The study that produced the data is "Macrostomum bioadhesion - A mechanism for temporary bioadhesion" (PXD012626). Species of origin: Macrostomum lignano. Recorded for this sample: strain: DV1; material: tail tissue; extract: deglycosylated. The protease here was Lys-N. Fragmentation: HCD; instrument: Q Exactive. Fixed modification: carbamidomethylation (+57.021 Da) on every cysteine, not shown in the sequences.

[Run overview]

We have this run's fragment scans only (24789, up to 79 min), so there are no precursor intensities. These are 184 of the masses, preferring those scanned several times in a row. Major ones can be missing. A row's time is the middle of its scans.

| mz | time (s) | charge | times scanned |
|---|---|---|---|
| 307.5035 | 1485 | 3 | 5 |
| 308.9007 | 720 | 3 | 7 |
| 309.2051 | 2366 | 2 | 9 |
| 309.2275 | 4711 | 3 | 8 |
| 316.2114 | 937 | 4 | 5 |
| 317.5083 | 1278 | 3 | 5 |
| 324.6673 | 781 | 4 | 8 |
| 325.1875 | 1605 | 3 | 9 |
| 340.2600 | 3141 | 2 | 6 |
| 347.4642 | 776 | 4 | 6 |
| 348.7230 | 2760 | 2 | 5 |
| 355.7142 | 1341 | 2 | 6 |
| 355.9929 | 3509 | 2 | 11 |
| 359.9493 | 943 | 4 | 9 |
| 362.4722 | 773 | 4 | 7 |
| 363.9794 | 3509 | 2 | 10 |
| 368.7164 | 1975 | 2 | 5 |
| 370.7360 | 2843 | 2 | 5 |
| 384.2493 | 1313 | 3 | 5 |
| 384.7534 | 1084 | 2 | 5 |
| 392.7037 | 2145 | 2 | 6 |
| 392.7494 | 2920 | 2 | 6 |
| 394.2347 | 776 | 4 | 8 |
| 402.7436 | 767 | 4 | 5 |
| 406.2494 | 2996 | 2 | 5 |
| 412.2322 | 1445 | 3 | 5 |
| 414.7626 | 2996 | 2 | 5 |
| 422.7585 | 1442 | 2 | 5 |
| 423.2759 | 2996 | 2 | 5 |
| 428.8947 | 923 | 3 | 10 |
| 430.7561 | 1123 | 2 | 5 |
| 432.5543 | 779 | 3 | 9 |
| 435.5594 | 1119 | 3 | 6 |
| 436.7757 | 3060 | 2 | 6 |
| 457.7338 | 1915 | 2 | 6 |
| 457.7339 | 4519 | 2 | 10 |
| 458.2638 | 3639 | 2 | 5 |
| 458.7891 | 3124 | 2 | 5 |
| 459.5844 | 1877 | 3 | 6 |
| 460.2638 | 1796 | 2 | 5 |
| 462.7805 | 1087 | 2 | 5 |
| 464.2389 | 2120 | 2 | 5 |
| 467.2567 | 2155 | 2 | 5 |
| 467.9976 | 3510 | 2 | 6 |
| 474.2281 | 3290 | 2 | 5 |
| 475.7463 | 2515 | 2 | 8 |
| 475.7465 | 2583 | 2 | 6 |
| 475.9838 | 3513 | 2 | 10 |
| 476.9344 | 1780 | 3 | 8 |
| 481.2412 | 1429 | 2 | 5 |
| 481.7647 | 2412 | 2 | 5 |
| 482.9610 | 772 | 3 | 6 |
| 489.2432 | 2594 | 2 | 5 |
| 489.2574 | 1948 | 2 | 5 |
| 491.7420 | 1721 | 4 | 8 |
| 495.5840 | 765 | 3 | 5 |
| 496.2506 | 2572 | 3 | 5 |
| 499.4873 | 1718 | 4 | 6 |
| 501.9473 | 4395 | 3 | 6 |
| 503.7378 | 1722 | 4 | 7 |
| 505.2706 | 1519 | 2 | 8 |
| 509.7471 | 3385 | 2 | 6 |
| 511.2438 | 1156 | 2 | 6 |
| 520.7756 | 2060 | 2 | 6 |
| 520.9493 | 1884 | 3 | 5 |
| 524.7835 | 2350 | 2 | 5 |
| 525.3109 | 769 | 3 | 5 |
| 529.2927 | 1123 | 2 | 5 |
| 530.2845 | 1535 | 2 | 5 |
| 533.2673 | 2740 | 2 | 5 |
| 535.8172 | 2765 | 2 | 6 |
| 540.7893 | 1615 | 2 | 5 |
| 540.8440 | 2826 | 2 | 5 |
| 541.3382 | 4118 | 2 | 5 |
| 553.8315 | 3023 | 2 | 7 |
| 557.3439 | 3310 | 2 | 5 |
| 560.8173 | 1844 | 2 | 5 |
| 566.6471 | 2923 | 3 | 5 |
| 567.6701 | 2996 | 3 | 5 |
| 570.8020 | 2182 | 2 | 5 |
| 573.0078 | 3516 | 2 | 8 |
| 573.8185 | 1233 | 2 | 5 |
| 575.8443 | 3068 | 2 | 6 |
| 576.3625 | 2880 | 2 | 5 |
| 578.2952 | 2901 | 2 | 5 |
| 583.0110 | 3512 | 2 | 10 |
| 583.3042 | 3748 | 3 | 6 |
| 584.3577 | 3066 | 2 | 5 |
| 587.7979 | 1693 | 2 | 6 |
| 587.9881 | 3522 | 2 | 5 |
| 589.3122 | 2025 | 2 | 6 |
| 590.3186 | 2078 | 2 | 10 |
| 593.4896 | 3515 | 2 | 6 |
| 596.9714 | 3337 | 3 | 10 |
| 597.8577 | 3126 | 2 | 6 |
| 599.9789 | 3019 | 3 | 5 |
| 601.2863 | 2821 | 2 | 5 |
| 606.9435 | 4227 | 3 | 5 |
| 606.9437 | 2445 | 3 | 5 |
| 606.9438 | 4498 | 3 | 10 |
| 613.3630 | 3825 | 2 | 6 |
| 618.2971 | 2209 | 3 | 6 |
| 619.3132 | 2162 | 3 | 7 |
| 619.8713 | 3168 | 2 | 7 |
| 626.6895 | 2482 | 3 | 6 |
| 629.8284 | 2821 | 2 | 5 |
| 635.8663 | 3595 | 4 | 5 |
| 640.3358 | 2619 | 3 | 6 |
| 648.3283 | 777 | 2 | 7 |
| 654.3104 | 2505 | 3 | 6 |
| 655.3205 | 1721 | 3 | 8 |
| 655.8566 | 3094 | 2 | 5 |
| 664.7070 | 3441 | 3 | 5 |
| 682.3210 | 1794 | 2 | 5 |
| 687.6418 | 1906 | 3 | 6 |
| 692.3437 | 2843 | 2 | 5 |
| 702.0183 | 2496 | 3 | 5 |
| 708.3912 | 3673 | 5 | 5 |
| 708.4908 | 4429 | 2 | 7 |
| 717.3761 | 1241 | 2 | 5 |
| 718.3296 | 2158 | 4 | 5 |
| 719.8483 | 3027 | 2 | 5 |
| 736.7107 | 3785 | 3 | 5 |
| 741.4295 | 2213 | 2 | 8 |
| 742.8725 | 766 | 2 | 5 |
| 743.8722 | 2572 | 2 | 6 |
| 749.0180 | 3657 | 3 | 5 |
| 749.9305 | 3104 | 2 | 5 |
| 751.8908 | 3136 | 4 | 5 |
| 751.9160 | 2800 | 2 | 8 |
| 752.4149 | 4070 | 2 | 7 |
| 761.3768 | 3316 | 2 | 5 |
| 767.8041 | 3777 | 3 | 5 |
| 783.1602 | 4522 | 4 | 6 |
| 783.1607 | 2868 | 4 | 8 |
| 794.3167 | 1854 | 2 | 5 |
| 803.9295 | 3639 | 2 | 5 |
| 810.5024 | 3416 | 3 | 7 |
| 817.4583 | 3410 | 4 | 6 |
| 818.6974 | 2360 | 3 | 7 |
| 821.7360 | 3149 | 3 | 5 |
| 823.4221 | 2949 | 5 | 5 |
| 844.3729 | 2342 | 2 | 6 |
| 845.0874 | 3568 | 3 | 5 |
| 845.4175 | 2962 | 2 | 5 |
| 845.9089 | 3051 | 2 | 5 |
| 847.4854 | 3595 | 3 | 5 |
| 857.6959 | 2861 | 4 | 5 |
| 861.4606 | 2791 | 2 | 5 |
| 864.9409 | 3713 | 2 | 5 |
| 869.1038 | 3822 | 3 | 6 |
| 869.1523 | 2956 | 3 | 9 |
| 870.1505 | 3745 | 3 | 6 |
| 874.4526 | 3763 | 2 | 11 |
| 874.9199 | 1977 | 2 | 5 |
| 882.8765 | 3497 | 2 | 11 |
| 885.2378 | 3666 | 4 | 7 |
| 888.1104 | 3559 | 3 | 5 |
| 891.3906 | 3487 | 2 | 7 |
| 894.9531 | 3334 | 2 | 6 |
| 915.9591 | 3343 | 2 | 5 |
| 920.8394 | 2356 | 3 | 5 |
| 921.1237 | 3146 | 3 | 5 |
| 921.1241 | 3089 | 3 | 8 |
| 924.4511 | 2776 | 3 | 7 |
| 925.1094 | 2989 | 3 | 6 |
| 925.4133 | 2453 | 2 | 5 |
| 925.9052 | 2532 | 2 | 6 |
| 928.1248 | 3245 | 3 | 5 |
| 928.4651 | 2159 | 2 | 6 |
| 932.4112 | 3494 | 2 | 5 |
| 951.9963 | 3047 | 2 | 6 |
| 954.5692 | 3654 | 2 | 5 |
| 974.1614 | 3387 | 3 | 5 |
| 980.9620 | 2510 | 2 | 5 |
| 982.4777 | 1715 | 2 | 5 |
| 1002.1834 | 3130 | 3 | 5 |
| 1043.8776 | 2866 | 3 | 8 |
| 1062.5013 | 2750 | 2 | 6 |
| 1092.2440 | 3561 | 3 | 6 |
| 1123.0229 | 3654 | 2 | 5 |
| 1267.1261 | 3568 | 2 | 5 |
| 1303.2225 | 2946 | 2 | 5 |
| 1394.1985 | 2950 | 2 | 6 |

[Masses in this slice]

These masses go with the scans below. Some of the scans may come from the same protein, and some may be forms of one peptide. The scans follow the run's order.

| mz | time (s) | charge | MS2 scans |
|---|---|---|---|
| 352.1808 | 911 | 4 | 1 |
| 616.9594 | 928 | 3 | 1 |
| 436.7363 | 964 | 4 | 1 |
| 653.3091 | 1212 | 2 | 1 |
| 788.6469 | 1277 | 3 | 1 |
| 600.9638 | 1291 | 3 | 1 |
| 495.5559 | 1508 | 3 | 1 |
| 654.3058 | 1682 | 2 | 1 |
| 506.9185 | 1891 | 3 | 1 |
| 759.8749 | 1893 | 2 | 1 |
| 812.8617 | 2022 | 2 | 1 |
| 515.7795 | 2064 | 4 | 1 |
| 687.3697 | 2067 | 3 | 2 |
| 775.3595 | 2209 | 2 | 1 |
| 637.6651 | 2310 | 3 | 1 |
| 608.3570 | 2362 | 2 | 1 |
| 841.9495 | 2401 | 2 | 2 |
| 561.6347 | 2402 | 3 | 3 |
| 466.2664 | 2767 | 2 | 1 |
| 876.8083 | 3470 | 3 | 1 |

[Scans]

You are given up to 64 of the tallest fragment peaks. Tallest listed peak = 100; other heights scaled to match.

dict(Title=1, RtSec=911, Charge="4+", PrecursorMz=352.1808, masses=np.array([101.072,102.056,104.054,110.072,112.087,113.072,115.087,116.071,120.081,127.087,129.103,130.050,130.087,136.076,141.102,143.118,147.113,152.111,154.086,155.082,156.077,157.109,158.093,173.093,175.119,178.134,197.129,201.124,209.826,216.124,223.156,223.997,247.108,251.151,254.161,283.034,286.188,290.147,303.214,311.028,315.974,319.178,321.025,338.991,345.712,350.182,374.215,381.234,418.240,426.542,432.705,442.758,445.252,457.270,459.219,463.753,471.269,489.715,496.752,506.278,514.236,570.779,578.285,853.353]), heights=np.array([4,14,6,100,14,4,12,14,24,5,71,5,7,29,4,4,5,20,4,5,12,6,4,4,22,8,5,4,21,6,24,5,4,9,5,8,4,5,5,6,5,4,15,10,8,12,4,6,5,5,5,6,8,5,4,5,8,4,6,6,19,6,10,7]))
Possible sequences:
- HIYERMSADRK | 99%
From: VWFA domain-containing protein (A0A1I8G8D6)
Fragment annotation: 102.056 immonium E, 104.054 immonium M, 110.072 immonium H, 112.087 immonium R-NH3, 129.103 y1-H2O, 130.087 y1-NH3, 136.076 immonium Y, 147.113 y1, 152.111 y2++, 223.156 a2, 251.151 b2, 286.188 y2-NH3, 303.214 y2, 350.182 b5++, 418.240 y3, 459.219 b7++, 471.269 y4-H2O, 496.752 y8++, 578.285 y9++

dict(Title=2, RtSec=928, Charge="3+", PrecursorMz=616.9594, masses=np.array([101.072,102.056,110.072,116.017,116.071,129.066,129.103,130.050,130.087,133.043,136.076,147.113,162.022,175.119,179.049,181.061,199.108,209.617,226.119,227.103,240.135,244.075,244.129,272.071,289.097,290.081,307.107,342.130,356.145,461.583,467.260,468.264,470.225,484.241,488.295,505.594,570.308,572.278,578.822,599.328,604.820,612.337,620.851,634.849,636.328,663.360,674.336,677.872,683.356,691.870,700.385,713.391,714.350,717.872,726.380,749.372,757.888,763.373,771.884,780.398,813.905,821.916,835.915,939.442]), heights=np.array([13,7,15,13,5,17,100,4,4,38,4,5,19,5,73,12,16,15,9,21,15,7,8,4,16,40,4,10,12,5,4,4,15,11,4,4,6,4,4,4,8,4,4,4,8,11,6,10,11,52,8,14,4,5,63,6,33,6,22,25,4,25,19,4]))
Possible sequences:
- KDIHRREVYAGGCQC | 99%
From: VWFA domain-containing protein (A0A1I8G8D6)
Fragment annotation: 101.072 immonium Q, 102.056 immonium E, 110.072 immonium H, 133.043 immonium C(cam), 136.076 immonium Y, 179.049 y1, 226.119 b2-H2O, 227.103 b2-NH3, 244.129 b2, 289.097 y2-H2O, 290.081 y2-NH3, 307.107 y2, 468.264 b7++, 599.328 b9++, 634.849 b10++, 663.360 b11++, 683.356 b12-NH3++, 691.870 b12++, 763.373 b13-NH3++, 771.884 b13++, 835.915 b14++

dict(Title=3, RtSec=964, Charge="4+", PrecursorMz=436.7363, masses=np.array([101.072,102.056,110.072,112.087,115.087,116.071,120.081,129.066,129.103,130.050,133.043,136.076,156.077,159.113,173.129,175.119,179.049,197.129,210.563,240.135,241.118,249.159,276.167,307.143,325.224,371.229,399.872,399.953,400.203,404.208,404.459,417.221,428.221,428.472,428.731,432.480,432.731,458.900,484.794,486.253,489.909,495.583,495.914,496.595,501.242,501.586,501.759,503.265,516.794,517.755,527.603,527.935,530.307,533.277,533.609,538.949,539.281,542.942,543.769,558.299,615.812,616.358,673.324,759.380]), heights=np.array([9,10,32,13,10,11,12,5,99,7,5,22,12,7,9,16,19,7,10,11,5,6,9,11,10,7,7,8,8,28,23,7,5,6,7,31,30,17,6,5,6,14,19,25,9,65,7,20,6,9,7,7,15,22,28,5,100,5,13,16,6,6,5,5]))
Possible sequences:
- KQTRDSLRNDNQRL | 99%
From: DUF4201 domain-containing protein (A0A1I8HHK6)
Fragment annotation: 101.072 immonium Q, 112.087 immonium R-NH3, 240.135 b2-NH3, 432.480 parent-NH3++++, 432.731 parent-NH3++++ isotope, 486.253 b12+++, 496.595 y12+++, 501.242 internal QTRD, 530.307 y4, 539.281 y13+++, 558.299 y9++, 615.812 y10++, 759.380 y6

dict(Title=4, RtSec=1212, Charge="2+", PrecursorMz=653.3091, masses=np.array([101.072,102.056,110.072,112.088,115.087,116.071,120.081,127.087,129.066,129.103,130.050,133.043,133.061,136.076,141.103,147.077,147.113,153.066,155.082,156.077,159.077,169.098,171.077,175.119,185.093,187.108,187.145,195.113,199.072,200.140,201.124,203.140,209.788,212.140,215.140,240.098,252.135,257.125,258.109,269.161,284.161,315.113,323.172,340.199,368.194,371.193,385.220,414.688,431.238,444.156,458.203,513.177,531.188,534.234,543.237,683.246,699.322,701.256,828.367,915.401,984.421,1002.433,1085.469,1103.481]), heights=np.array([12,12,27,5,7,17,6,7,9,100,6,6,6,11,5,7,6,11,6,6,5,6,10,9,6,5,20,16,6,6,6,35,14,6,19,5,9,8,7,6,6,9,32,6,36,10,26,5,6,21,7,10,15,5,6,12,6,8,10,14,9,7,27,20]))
Possible sequences:
- KAGQPGCESSTLA | 99%
From: MACPF domain-containing protein (BOX15_Mlig029702g1, A0A267E523)
Fragment annotation: 101.072 immonium Q, 102.056 immonium E, 133.043 immonium C(cam), 200.140 b2, 203.140 y2, 257.125 internal AGQ, 315.113 internal PGC, 368.194 b4-NH3, 385.220 b4, 414.688 b8++, 444.156 internal PGCE, 458.203 b9++, 531.188 internal PGCES, 543.237 b11-H2O++, 699.322 b7, 828.367 b8, 915.401 b9, 984.421 b10-H2O, 1002.433 b10, 1085.469 b11-H2O, 1103.481 b11

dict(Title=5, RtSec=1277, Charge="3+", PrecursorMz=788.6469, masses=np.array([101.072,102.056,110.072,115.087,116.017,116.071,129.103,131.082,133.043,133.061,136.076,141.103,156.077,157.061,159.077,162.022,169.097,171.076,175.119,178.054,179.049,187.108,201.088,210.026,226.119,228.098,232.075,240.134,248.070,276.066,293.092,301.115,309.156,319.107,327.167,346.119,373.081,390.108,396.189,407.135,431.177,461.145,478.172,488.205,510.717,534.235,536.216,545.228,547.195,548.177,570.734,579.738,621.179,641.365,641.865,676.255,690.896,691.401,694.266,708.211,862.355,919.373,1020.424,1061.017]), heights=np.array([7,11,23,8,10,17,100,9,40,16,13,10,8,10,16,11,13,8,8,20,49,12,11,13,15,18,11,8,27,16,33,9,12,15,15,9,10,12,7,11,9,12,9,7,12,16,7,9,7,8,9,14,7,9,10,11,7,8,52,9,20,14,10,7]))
Possible sequences:
- KSCSACPAGTSSAEGSVSCANNC at M+2 | 90%
From: MACPF domain-containing protein (BOX15_Mlig029702g1, A0A267E523)
Fragment annotation: 102.056 immonium E, 133.043 immonium C(cam), 179.049 y1, 226.119 internal PAG, 276.066 y2-NH3, 293.092 y2, 319.107 internal CSA, 327.167 internal PAGT, 346.119 internal CAN, 390.108 y3-NH3, 407.135 y3, 461.145 y4-NH3, 478.172 y4, 510.717 b10++, 534.235 b5, 545.228 b11-H2O++, 621.179 y5-NH3, 676.255 b6-H2O, 694.266 b6, 708.211 y6-NH3, 862.355 b8, 919.373 b9, 1020.424 b10

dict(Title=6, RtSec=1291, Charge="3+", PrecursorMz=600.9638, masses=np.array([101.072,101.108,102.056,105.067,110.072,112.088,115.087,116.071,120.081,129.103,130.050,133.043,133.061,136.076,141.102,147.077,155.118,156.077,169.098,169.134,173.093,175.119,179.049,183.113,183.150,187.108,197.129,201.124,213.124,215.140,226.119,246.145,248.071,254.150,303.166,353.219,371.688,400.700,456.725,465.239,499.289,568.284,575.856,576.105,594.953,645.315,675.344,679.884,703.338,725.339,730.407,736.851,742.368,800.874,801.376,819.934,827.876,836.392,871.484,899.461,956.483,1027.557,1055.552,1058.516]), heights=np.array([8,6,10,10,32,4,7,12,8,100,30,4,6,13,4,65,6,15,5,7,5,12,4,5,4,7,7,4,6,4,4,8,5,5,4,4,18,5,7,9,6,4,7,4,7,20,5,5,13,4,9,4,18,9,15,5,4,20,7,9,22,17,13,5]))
Possible sequences:
- KAEDRTIDEPPCVRN at M+1 | 90%
From: VWFA domain-containing protein (A0A1I8G8D6)
Fragment annotation: 101.108 a1, 102.056 immonium E, 112.088 immonium R-NH3, 133.043 immonium C(cam), 133.061 y1, 183.113 b2-NH3, 371.688 y6++, 456.725 b8-NH3++, 465.239 b8++, 594.953 parent-NH3+++, 645.315 y5, 725.339 y6-NH3, 742.368 y6, 800.874 y13++, 801.376 y13++ isotope, 827.876 y14-NH3++, 836.392 y14++, 1058.516 b9

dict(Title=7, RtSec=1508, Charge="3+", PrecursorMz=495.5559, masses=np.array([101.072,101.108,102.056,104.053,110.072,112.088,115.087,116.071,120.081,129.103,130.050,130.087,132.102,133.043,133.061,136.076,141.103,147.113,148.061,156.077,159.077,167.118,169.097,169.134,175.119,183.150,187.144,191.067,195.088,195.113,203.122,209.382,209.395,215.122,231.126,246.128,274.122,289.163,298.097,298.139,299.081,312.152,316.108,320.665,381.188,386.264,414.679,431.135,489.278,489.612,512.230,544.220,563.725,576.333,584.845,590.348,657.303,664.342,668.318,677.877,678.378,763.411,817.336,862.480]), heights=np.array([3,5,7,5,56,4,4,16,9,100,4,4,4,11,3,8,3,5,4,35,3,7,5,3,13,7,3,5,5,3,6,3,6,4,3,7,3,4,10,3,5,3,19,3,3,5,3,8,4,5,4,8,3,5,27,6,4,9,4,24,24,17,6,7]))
Possible sequences:
- KMVDGHCILDCH | 99%
From: MACPF domain-containing protein (BOX15_Mlig029702g1, A0A267E523)
Fragment annotation: 101.108 a1, 104.053 immonium M, 110.072 immonium H, 133.043 immonium C(cam), 156.077 y1, 298.097 y2-H2O, 316.108 y2, 414.679 b7++, 431.135 y3, 544.220 y4, 563.725 y9++, 657.303 y5, 668.318 b6, 817.336 y6

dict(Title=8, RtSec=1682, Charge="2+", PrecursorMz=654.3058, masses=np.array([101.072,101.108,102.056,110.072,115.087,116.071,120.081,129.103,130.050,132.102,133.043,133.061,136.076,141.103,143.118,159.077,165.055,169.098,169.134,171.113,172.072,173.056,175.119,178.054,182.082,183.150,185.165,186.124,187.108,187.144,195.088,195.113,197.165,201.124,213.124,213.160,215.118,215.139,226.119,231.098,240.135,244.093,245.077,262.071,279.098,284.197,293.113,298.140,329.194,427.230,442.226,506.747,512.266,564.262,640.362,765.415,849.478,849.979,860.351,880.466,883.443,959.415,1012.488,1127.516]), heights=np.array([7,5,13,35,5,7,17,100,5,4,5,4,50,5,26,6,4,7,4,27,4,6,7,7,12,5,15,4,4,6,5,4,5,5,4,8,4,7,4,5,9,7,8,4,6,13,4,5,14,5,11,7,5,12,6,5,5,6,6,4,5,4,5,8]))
Possible sequences:
- KGFGLHGADENY | 90%
From: Fibrinogen C-terminal domain-containing protein (BOX15_Mlig014133g2, A0A267H5G7)
Fragment annotation: 101.108 a1, 102.056 immonium E, 110.072 immonium H, 120.081 immonium F, 136.076 immonium Y, 169.098 b2-NH3, 182.082 y1, 186.124 b2, 244.093 internal GAD, 279.098 y2-NH3, 442.226 b9++, 506.747 b10++, 640.362 b6, 883.443 b9, 1012.488 b10

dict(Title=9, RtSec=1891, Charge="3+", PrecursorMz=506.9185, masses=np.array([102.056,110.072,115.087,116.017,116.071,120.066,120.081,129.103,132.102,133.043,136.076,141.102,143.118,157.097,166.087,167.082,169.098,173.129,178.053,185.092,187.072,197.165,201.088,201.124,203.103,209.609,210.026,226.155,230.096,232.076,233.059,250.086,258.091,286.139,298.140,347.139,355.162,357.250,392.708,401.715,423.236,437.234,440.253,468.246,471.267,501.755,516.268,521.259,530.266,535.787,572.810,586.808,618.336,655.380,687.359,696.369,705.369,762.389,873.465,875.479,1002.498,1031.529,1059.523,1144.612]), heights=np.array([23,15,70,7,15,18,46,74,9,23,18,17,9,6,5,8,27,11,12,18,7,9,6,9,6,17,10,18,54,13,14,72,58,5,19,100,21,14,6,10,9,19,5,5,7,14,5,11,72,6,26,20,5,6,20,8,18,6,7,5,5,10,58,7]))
Possible sequences:
- KRGEFSPAEGIPCA | 99%
From: MACPF domain-containing protein (BOX15_Mlig029702g1, A0A267E523)
Fragment annotation: 102.056 immonium E, 120.081 immonium F, 133.043 immonium C(cam), 232.076 y2-H2O, 250.086 y2, 298.140 internal PAE, 347.139 y3, 355.162 internal PAEG, 392.708 b7-H2O++, 401.715 b7++, 437.234 b8++, 468.246 internal PAEGI, 471.267 b4, 501.755 b9++, 521.259 b10-H2O++, 530.266 b10++, 586.808 b11++, 618.336 b5, 687.359 b6-H2O, 705.369 b6, 873.465 b8, 1002.498 b9, 1031.529 a10, 1059.523 b10

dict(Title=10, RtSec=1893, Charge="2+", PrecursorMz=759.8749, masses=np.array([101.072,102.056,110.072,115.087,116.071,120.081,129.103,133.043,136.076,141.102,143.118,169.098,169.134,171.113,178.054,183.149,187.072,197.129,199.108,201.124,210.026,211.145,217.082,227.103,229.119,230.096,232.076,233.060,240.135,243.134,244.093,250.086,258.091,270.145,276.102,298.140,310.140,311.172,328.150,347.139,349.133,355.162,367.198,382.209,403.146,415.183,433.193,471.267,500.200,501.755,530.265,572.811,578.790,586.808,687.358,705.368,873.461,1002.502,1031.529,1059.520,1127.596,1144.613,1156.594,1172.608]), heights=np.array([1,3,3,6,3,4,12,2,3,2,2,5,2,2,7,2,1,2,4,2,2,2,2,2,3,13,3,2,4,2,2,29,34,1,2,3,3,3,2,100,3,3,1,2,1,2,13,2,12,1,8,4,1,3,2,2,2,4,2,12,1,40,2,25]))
The same neutral mass as scan 9, at another charge and at about the same time. The peaks in common include that scan's b8, b9, b9++, b10, b10++, b11++, y2 and y3.
Possible sequences:
- KRGEFSPAEGIPCA | 99%
From: MACPF domain-containing protein (BOX15_Mlig029702g1, A0A267E523)
Fragment annotation: 102.056 immonium E, 120.081 immonium F, 133.043 immonium C(cam), 141.102 internal PA-CO, 143.118 internal GI-CO, 169.098 internal PA, 171.113 internal GI, 183.149 internal IP-CO, 187.072 internal GE, 211.145 internal IP, 230.096 internal PC-CO, 232.076 y2-H2O, 250.086 y2, 258.091 internal PC, 298.140 internal PAE, 347.139 y3, 355.162 internal PAEG, 471.267 b4, 501.755 b9++, 530.265 b10++, 586.808 b11++, 687.358 b6-H2O, 705.368 b6, 873.461 b8, 1002.502 b9, 1031.529 a10, 1059.520 b10, 1144.613 a11, 1172.608 b11

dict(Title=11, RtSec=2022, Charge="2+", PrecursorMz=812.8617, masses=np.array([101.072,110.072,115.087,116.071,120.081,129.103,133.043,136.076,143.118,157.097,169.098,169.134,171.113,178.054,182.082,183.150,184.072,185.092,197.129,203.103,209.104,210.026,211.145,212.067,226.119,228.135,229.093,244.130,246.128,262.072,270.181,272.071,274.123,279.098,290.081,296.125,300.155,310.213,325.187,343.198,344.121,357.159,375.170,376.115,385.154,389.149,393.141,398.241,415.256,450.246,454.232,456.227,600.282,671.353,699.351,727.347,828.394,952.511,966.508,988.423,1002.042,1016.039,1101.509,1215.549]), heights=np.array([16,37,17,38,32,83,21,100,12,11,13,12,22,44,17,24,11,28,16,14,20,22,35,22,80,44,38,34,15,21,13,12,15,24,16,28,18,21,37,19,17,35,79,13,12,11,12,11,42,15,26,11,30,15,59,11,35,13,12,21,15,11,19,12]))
Possible sequences:
- KDMPQVECLNNNY | 99%
From: MACPF domain-containing protein (BOX15_Mlig029702g1, A0A267E523)
Fragment annotation: 101.072 immonium Q, 133.043 immonium C(cam), 136.076 immonium Y, 182.082 y1, 226.119 b2-H2O, 244.130 b2, 279.098 y2-NH3, 296.125 y2, 325.187 internal PQV, 357.159 b3-H2O, 375.170 b3, 389.149 internal VEC, 393.141 y3-NH3, 454.232 internal PQVE, 456.227 internal MPQV, 600.282 b5, 671.353 a6, 699.351 b6, 727.347 internal PQVECL, 828.394 b7, 988.423 b8, 1101.509 b9, 1215.549 b10

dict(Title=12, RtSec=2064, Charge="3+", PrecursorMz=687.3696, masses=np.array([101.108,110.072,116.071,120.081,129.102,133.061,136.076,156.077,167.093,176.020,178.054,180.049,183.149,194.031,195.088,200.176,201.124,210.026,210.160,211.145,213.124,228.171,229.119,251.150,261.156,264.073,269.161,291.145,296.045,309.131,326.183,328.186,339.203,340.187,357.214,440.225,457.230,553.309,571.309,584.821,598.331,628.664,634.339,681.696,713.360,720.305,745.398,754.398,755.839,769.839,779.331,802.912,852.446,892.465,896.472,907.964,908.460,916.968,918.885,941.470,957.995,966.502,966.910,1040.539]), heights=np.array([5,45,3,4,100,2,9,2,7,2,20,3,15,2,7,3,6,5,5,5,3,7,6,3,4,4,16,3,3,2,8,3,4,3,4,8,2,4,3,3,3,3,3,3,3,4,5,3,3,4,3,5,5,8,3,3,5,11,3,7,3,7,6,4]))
Possible sequences:
- KVEVDLVNRDPNQLNGHL | 99%
From: Poly [ADP-ribose] polymerase (A0A1I8JBI9)
Fragment annotation: 101.108 a1, 110.072 immonium H, 167.093 internal GH-CO, 195.088 internal GH, 200.176 a2, 201.124 internal VE-CO, 210.160 b2-H2O, 211.145 b2-NH3, 228.171 b2, 229.119 internal VE, 251.150 y2-H2O, 269.161 y2, 309.131 internal NGH, 326.183 y3, 328.186 internal VEV, 339.203 b3-H2O, 340.187 b3-NH3, 357.214 b3, 440.225 y4, 457.230 internal EVDL, 553.309 y5, 571.309 b5, 584.821 b10++, 681.696 parent-NH3+++, 745.398 y13++, 754.398 b13++, 802.912 y14++, 852.446 y15++, 892.465 y8, 896.472 b16++, 907.964 y16-H2O++, 908.460 y16-NH3++, 916.968 y16++, 957.995 y17-NH3++, 966.502 y17++

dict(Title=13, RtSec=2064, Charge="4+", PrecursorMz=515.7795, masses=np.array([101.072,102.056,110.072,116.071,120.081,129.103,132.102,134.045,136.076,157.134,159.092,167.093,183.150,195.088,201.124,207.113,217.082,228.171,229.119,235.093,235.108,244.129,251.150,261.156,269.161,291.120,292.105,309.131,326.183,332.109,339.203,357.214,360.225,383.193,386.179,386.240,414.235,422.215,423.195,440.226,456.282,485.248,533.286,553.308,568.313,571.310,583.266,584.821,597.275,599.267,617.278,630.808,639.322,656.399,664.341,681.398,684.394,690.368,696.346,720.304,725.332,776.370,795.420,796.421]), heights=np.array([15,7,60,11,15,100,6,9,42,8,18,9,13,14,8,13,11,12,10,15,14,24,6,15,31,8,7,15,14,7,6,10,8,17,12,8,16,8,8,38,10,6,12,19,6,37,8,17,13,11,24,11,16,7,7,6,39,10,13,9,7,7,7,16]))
The same neutral mass as scan 12, in a different charge state and at about the same time. Recurring here: scan 12's b2, b3, b5, b10++, y2, y3, y4 and y5.
Possible sequences:
- KVEVDLVNRDPNQLNGHL | 99%
From: Poly [ADP-ribose] polymerase (A0A1I8JBI9)
Fragment annotation: 101.072 immonium Q, 102.056 immonium E, 110.072 immonium H, 132.102 y1, 228.171 b2, 251.150 y2-H2O, 269.161 y2, 309.131 internal NGH, 326.183 y3, 339.203 b3-H2O, 357.214 b3, 386.179 internal NRD, 422.215 y4-H2O, 423.195 y4-NH3, 440.226 y4, 456.282 b4, 485.248 internal VNRD, 553.308 y5, 571.310 b5, 584.821 b10++, 630.808 y11-NH3++, 639.322 y11++, 656.399 a6, 664.341 y6-NH3, 684.394 b6, 690.368 b12++

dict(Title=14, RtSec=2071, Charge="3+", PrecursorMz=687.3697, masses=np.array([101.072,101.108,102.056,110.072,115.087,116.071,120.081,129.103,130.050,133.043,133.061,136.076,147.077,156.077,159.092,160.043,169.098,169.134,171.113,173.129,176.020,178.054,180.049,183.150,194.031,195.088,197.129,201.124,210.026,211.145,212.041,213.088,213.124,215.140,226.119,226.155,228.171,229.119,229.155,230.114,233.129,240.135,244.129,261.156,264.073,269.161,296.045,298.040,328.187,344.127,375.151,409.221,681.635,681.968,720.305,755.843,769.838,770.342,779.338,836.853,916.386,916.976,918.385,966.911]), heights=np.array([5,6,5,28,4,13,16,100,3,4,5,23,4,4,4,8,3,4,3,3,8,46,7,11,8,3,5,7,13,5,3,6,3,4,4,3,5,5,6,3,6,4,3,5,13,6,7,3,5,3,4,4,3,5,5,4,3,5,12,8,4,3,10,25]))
Same precursor as scan 12 and at about the same time. Recurring here: scan 12's b2, y2 and y16++.
Possible sequences:
- KVEVDLVNRDPNQLNGHL | 60%
From: Poly [ADP-ribose] polymerase (A0A1I8JBI9), if the peptide is right
Fragment annotation: 101.072 immonium Q, 101.108 a1, 102.056 immonium E, 110.072 immonium H, 211.145 b2-NH3, 228.171 b2, 269.161 y2, 916.976 y16++

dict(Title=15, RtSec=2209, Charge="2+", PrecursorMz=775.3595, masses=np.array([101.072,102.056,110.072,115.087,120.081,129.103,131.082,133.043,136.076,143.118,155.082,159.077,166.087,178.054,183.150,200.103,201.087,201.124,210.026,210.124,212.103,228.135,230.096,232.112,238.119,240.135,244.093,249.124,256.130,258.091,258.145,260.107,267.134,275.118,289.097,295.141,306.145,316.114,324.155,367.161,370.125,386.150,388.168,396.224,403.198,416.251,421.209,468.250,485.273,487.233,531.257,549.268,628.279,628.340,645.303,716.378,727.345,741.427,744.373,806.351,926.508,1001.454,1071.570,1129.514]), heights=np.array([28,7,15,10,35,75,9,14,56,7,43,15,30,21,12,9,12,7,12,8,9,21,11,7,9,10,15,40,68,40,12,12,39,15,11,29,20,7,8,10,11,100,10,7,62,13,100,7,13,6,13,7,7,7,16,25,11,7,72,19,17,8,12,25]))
Possible sequences:
- KENLCVPCQPGTF | 99%
From: MACPF domain-containing protein (BOX15_Mlig029702g1, A0A267E523)
Fragment annotation: 101.072 immonium Q, 102.056 immonium E, 120.081 immonium F, 133.043 immonium C(cam), 166.087 y1, 238.119 internal PGT-H2O, 240.135 b2-H2O, 249.124 y2-H2O, 256.130 internal PGT, 258.145 b2, 267.134 y2, 306.145 y3-H2O, 324.155 y3, 386.150 internal PCQ, 388.168 internal NLC, 403.198 y4-H2O, 421.209 y4, 468.250 b4-NH3, 485.273 b4, 487.233 internal NLCV, 531.257 y5-H2O, 549.268 y5, 628.279 b5-NH3, 645.303 b5, 716.378 a6, 727.345 b6-NH3, 744.373 b6, 806.351 y7, 1001.454 b8, 1129.514 b9

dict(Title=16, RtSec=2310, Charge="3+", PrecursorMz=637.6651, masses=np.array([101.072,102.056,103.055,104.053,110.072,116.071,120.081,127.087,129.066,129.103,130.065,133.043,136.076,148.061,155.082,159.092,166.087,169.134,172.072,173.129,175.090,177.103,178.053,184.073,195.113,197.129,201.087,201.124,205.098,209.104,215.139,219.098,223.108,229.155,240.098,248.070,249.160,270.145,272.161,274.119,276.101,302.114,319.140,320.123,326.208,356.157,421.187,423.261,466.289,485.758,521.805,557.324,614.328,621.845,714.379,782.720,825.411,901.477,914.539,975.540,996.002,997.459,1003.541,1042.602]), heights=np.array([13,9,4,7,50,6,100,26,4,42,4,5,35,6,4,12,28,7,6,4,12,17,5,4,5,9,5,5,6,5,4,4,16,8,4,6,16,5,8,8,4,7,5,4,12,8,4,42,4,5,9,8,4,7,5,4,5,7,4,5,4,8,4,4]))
Possible sequences:
- KAGTRSISLQAEQGFNGF | 90%
From: MACPF domain-containing protein (BOX15_Mlig029702g1, A0A267E523)
Fragment annotation: 101.072 immonium Q, 102.056 immonium E, 120.081 immonium F, 166.087 y1, 205.098 y2-H2O, 223.108 y2, 319.140 y3-H2O, 320.123 y3-NH3, 521.805 b10++, 557.324 b11++, 621.845 b12++, 714.379 b14++, 914.539 b9, 1042.602 b10

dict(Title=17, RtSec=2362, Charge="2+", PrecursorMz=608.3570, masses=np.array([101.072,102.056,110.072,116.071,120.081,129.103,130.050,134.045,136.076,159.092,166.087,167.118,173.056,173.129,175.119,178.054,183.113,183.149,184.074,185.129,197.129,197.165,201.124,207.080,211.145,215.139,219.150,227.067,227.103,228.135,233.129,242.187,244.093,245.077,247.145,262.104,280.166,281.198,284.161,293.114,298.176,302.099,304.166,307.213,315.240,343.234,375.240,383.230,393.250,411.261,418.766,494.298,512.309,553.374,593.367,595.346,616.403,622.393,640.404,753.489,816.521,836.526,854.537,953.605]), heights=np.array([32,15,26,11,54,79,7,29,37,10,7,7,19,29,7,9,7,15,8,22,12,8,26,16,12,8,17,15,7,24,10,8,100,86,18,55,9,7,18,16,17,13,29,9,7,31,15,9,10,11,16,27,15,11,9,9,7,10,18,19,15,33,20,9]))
Possible sequences:
- KITPLSLTVQD at M+1 | 99%
From: protein-disulfide reductase (A0A1I8GLE2)
Fragment annotation: 101.072 immonium Q, 134.045 y1, 242.187 b2, 244.093 y2-H2O, 245.077 y2-NH3, 262.104 y2, 280.166 internal PLS-H2O, 298.176 internal PLS, 315.240 a3, 343.234 b3, 411.261 internal PLSL, 418.766 b8-H2O++, 512.309 internal PLSLT, 553.374 b5, 622.393 b6-H2O, 640.404 b6, 753.489 b7, 836.526 b8-H2O, 854.537 b8, 953.605 b9

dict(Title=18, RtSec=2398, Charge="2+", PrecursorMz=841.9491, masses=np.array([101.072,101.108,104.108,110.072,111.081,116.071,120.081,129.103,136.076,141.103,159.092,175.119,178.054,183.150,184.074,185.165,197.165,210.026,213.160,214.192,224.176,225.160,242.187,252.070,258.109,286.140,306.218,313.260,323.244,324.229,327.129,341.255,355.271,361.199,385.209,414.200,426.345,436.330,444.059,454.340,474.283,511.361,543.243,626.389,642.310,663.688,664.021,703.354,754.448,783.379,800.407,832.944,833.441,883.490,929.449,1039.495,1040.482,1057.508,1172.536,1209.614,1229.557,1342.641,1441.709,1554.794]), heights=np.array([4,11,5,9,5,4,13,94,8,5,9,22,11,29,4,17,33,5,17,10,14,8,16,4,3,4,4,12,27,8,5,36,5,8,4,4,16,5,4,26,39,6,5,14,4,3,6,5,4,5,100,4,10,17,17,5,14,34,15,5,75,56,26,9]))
Possible sequences:
- KLVLGDQEPGGDLWR | 99%
From: Fibrinogen C-terminal domain-containing protein (BOX15_Mlig014133g2, A0A267H5G7)
Fragment annotation: 101.072 immonium Q, 101.108 a1, 159.092 immonium W, 175.119 y1, 185.165 internal LV-CO, 213.160 internal LV, 214.192 a2, 224.176 b2-H2O, 225.160 b2-NH3, 242.187 b2, 258.109 internal QE, 286.140 internal LGD, 313.260 a3, 323.244 b3-H2O, 324.229 b3-NH3, 327.129 internal PGGD, 341.255 b3, 361.199 y2, 385.209 internal VLGD, 414.200 internal LGDQ, 426.345 a4, 436.330 b4-H2O, 454.340 b4, 474.283 y3, 511.361 b5, 626.389 b6, 703.354 y6, 754.448 b7, 783.379 y7-NH3, 800.407 y7, 832.944 parent-H2O++, 833.441 parent-NH3++, 883.490 b8, 929.449 y8, 1039.495 y9-H2O, 1040.482 y9-NH3, 1057.508 y9, 1172.536 y10, 1209.614 b12, 1229.557 y11, 1342.641 y12, 1441.709 y13, 1554.794 y14

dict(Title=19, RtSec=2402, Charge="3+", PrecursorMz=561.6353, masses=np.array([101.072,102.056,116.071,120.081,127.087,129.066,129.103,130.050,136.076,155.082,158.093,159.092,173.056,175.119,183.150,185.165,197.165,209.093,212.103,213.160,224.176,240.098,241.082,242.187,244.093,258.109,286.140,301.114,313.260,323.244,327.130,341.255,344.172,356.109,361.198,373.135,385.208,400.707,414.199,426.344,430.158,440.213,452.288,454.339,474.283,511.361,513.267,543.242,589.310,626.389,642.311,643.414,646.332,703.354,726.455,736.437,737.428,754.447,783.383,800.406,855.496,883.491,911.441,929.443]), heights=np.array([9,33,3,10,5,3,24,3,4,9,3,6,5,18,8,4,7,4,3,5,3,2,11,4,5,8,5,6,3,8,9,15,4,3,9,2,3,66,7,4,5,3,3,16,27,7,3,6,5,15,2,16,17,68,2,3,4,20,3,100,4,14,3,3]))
Same neutral mass as scan 18, at another charge and at about the same time. Shared peaks include scan 18's b7, b8, y1, y2, y3, y6, y7 and y8.
Possible sequences:
- KLVLGDQEPGGDLWR | 99%
From: Fibrinogen C-terminal domain-containing protein (BOX15_Mlig014133g2, A0A267H5G7)
Fragment annotation: 101.072 immonium Q, 102.056 immonium E, 127.087 internal PG-CO, 155.082 internal PG, 158.093 y1-NH3, 159.092 immonium W, 173.056 internal GD, 175.119 y1, 185.165 internal LV-CO, 212.103 internal PGG, 213.160 internal LV, 224.176 b2-H2O, 240.098 internal QE-H2O, 242.187 b2, 244.093 internal DQ, 258.109 internal QE, 286.140 internal LGD, 301.114 internal GDQ, 313.260 a3, 323.244 b3-H2O, 327.130 internal PGGD, 341.255 b3, 344.172 y2-NH3, 361.198 y2, 373.135 internal DQE, 385.208 internal VLGD, 400.707 y7++, 414.199 internal LGDQ, 426.344 a4, 430.158 internal GDQE, 440.213 internal PGGDL, 454.339 b4, 474.283 y3, 511.361 b5, 589.310 y4, 626.389 b6, 646.332 y5, 703.354 y6, 726.455 a7, 736.437 b7-H2O, 737.428 b7-NH3, 754.447 b7, 783.383 y7-NH3, 800.406 y7, 855.496 a8, 883.491 b8, 911.441 y8-H2O, 929.443 y8

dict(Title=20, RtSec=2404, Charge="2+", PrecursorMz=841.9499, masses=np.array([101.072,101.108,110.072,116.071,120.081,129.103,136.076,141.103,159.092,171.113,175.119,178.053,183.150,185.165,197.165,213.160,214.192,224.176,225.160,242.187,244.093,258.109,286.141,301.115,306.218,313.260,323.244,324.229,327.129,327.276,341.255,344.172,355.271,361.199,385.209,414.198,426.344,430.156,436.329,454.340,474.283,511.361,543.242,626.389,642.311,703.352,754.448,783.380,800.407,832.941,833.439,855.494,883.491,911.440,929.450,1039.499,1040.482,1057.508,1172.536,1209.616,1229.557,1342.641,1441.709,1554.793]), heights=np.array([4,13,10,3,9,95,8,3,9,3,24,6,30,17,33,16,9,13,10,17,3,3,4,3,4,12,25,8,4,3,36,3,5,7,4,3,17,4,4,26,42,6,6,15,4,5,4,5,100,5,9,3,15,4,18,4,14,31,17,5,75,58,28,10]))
The same neutral mass as scan 19, in a different charge state and at about the same time. Shared peaks include scan 19's b7, b8, y1, y2, y3, y6, y7 and y8.
Possible sequences:
- KLVLGDQEPGGDLWR | 99%
From: Fibrinogen C-terminal domain-containing protein (BOX15_Mlig014133g2, A0A267H5G7)
Fragment annotation: 101.072 immonium Q, 101.108 a1, 159.092 immonium W, 171.113 internal LG, 175.119 y1, 185.165 internal LV-CO, 213.160 internal LV, 214.192 a2, 224.176 b2-H2O, 225.160 b2-NH3, 242.187 b2, 244.093 internal DQ, 258.109 internal QE, 286.141 internal LGD, 301.115 internal GDQ, 313.260 a3, 323.244 b3-H2O, 324.229 b3-NH3, 327.129 internal PGGD, 341.255 b3, 344.172 y2-NH3, 361.199 y2, 385.209 internal VLGD, 414.198 internal LGDQ, 426.344 a4, 430.156 internal GDQE, 436.329 b4-H2O, 454.340 b4, 474.283 y3, 511.361 b5, 626.389 b6, 703.352 y6, 754.448 b7, 783.380 y7-NH3, 800.407 y7, 832.941 parent-H2O++, 833.439 parent-NH3++, 855.494 a8, 883.491 b8, 911.440 y8-H2O, 929.450 y8, 1039.499 y9-H2O, 1040.482 y9-NH3, 1057.508 y9, 1172.536 y10, 1209.616 b12, 1229.557 y11, 1342.641 y12, 1441.709 y13, 1554.793 y14

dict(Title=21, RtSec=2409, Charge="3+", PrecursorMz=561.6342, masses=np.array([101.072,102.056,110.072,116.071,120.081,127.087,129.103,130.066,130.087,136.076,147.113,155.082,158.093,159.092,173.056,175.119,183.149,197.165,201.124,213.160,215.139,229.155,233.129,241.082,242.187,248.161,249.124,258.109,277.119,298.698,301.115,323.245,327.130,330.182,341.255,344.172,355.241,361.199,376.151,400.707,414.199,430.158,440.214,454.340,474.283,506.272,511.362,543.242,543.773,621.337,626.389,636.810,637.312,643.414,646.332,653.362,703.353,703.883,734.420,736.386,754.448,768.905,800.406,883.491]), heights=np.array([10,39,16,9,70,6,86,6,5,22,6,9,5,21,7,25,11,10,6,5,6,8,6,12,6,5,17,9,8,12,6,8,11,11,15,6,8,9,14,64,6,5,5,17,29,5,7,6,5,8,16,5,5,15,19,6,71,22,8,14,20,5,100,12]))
Same neutral mass as scan 18, at another charge and at about the same time. Shared peaks include scan 18's b6, b7, b8, y1, y2, y3, y6 and y7.
Possible sequences:
- KLVLGDQEPGGDLWR | 99%
From: Fibrinogen C-terminal domain-containing protein (BOX15_Mlig014133g2, A0A267H5G7)
Fragment annotation: 101.072 immonium Q, 102.056 immonium E, 127.087 internal PG-CO, 155.082 internal PG, 158.093 y1-NH3, 159.092 immonium W, 173.056 internal GD, 175.119 y1, 213.160 internal LV, 242.187 b2, 258.109 internal QE, 301.115 internal GDQ, 323.245 b3-H2O, 327.130 internal PGGD, 341.255 b3, 344.172 y2-NH3, 361.199 y2, 400.707 y7++, 414.199 internal LGDQ, 430.158 internal GDQE, 440.214 internal PGGDL, 454.340 b4, 474.283 y3, 511.362 b5, 626.389 b6, 646.332 y5, 703.353 y6, 754.448 b7, 800.406 y7, 883.491 b8

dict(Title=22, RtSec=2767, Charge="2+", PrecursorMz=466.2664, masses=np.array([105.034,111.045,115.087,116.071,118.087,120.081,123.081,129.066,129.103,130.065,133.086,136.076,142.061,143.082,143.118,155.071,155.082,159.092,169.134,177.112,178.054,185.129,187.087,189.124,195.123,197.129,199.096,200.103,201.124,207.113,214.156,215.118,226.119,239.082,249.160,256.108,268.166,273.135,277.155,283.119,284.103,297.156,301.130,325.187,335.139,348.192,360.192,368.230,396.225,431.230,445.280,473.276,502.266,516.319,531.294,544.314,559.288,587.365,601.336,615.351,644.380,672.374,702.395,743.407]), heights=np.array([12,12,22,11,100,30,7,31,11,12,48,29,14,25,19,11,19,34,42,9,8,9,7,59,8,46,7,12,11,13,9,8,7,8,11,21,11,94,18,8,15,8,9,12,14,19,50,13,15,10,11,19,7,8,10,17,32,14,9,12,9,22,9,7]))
Possible sequences:
- KSATAAAAAAV | 99%
From: Poly [ADP-ribose] polymerase (A0A1I8JBI9)
Fragment annotation: 118.087 y1, 189.124 y2, 473.276 y6, 544.314 y7, 601.336 b7, 644.380 a8, 672.374 b8, 743.407 b9

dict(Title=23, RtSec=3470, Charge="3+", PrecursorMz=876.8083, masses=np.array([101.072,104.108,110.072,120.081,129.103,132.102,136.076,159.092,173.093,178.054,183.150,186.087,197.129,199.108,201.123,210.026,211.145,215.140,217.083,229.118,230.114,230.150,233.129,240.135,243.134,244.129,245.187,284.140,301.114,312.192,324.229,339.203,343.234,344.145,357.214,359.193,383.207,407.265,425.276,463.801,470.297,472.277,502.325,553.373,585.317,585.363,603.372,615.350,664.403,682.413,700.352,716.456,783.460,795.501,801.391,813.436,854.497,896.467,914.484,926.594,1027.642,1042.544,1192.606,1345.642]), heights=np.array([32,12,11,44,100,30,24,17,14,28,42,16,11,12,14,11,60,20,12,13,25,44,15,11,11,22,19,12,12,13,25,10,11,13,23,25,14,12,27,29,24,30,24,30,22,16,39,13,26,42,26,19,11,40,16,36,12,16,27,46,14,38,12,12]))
Possible sequences:
- KDLLDDLTQSTDGQATPLITKEIL | 99%
From: MACPF domain-containing protein (BOX15_Mlig029702g1, A0A267E523)
Fragment annotation: 101.072 immonium Q, 132.102 y1, 244.129 b2, 245.187 y2, 301.114 internal DGQ, 312.192 internal TPL, 324.229 internal PLI, 339.203 b3-H2O, 343.234 internal ITK, 344.145 internal LDD, 357.214 b3, 359.193 internal TKE, 425.276 internal TPLI, 463.801 y8++, 470.297 b4, 472.277 internal ITKE, 502.325 y4, 553.373 internal PLITK, 585.363 y5-H2O, 603.372 y5, 682.413 internal PLITKE, 700.352 b6, 716.456 y6, 801.391 b15++, 813.436 b7, 896.467 b8-H2O, 914.484 b8, 926.594 y8, 1027.642 y9, 1042.544 b9, 1192.606 b22++, 1345.642 b12

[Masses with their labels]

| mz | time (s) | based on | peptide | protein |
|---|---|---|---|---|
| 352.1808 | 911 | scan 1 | HIYERMSADRK | VWFA domain-containing protein (A0A1I8G8D6) |
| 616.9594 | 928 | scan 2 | KDIHRREVYAGGCQC | VWFA domain-containing protein (A0A1I8G8D6) |
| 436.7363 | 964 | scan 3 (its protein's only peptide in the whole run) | KQTRDSLRNDNQRL | DUF4201 domain-containing protein (A0A1I8HHK6) (rests on one peptide) |
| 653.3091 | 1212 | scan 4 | KAGQPGCESSTLA | MACPF domain-containing protein (A0A267E523) |
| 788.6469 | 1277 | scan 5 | KSCSACPAGTSSAEGSVSCANNC at M+2 | MACPF domain-containing protein (A0A267E523) |
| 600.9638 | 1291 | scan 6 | KAEDRTIDEPPCVRN at M+1 | VWFA domain-containing protein (A0A1I8G8D6) |
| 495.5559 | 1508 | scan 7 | KMVDGHCILDCH | MACPF domain-containing protein (A0A267E523) |
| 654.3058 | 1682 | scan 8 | KGFGLHGADENY | Fibrinogen C-terminal domain-containing protein (A0A267H5G7) |
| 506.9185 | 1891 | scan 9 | KRGEFSPAEGIPCA | MACPF domain-containing protein (A0A267E523) |
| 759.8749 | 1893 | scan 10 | KRGEFSPAEGIPCA | MACPF domain-containing protein (A0A267E523) |
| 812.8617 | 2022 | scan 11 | KDMPQVECLNNNY | MACPF domain-containing protein (A0A267E523) |
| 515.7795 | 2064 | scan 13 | KVEVDLVNRDPNQLNGHL | Poly [ADP-ribose] polymerase (A0A1I8JBI9) |
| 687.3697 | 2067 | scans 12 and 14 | KVEVDLVNRDPNQLNGHL | Poly [ADP-ribose] polymerase (A0A1I8JBI9) |
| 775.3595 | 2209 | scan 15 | KENLCVPCQPGTF | MACPF domain-containing protein (A0A267E523) |
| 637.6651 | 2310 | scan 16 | KAGTRSISLQAEQGFNGF | MACPF domain-containing protein (A0A267E523) |
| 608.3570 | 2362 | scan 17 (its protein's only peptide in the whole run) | KITPLSLTVQD at M+1 | protein-disulfide reductase (A0A1I8GLE2) (rests on one peptide) |
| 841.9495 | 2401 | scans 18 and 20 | KLVLGDQEPGGDLWR | Fibrinogen C-terminal domain-containing protein (A0A267H5G7) |
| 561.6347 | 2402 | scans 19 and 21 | KLVLGDQEPGGDLWR | Fibrinogen C-terminal domain-containing protein (A0A267H5G7) |
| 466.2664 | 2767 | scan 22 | KSATAAAAAAV | Poly [ADP-ribose] polymerase (A0A1I8JBI9) |
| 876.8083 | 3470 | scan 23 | KDLLDDLTQSTDGQATPLITKEIL | MACPF domain-containing protein (A0A267E523) |

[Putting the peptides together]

- Scans 1, 2 and 6: 3 peptides of VWFA domain-containing protein (A0A1I8G8D6). These scans cover residues 2167-2181, 2248-2258 and 2778-2792 of its 6131 residues.
- Scans 4, 5, 7, 9, 10, 11, 15, 16 and 23: 8 peptides of MACPF domain-containing protein (BOX15_Mlig029702g1, A0A267E523). These scans cover residues 56-79, 92-109, 664-676, 964-988, 1041-1053 and 1162-1198 of its 1548 residues.
- Scans 8, 18, 19, 20 and 21: 2 peptides of Fibrinogen C-terminal domain-containing protein (BOX15_Mlig014133g2, A0A267H5G7). These scans cover residues 223-249 of its 333 residues.
- Scans 12, 13 and 22: 2 peptides of Poly [ADP-ribose] polymerase (A0A1I8JBI9). These scans cover residues 951-968 and 1528-1538 of its 2508 residues. Scan 14 may belong here too.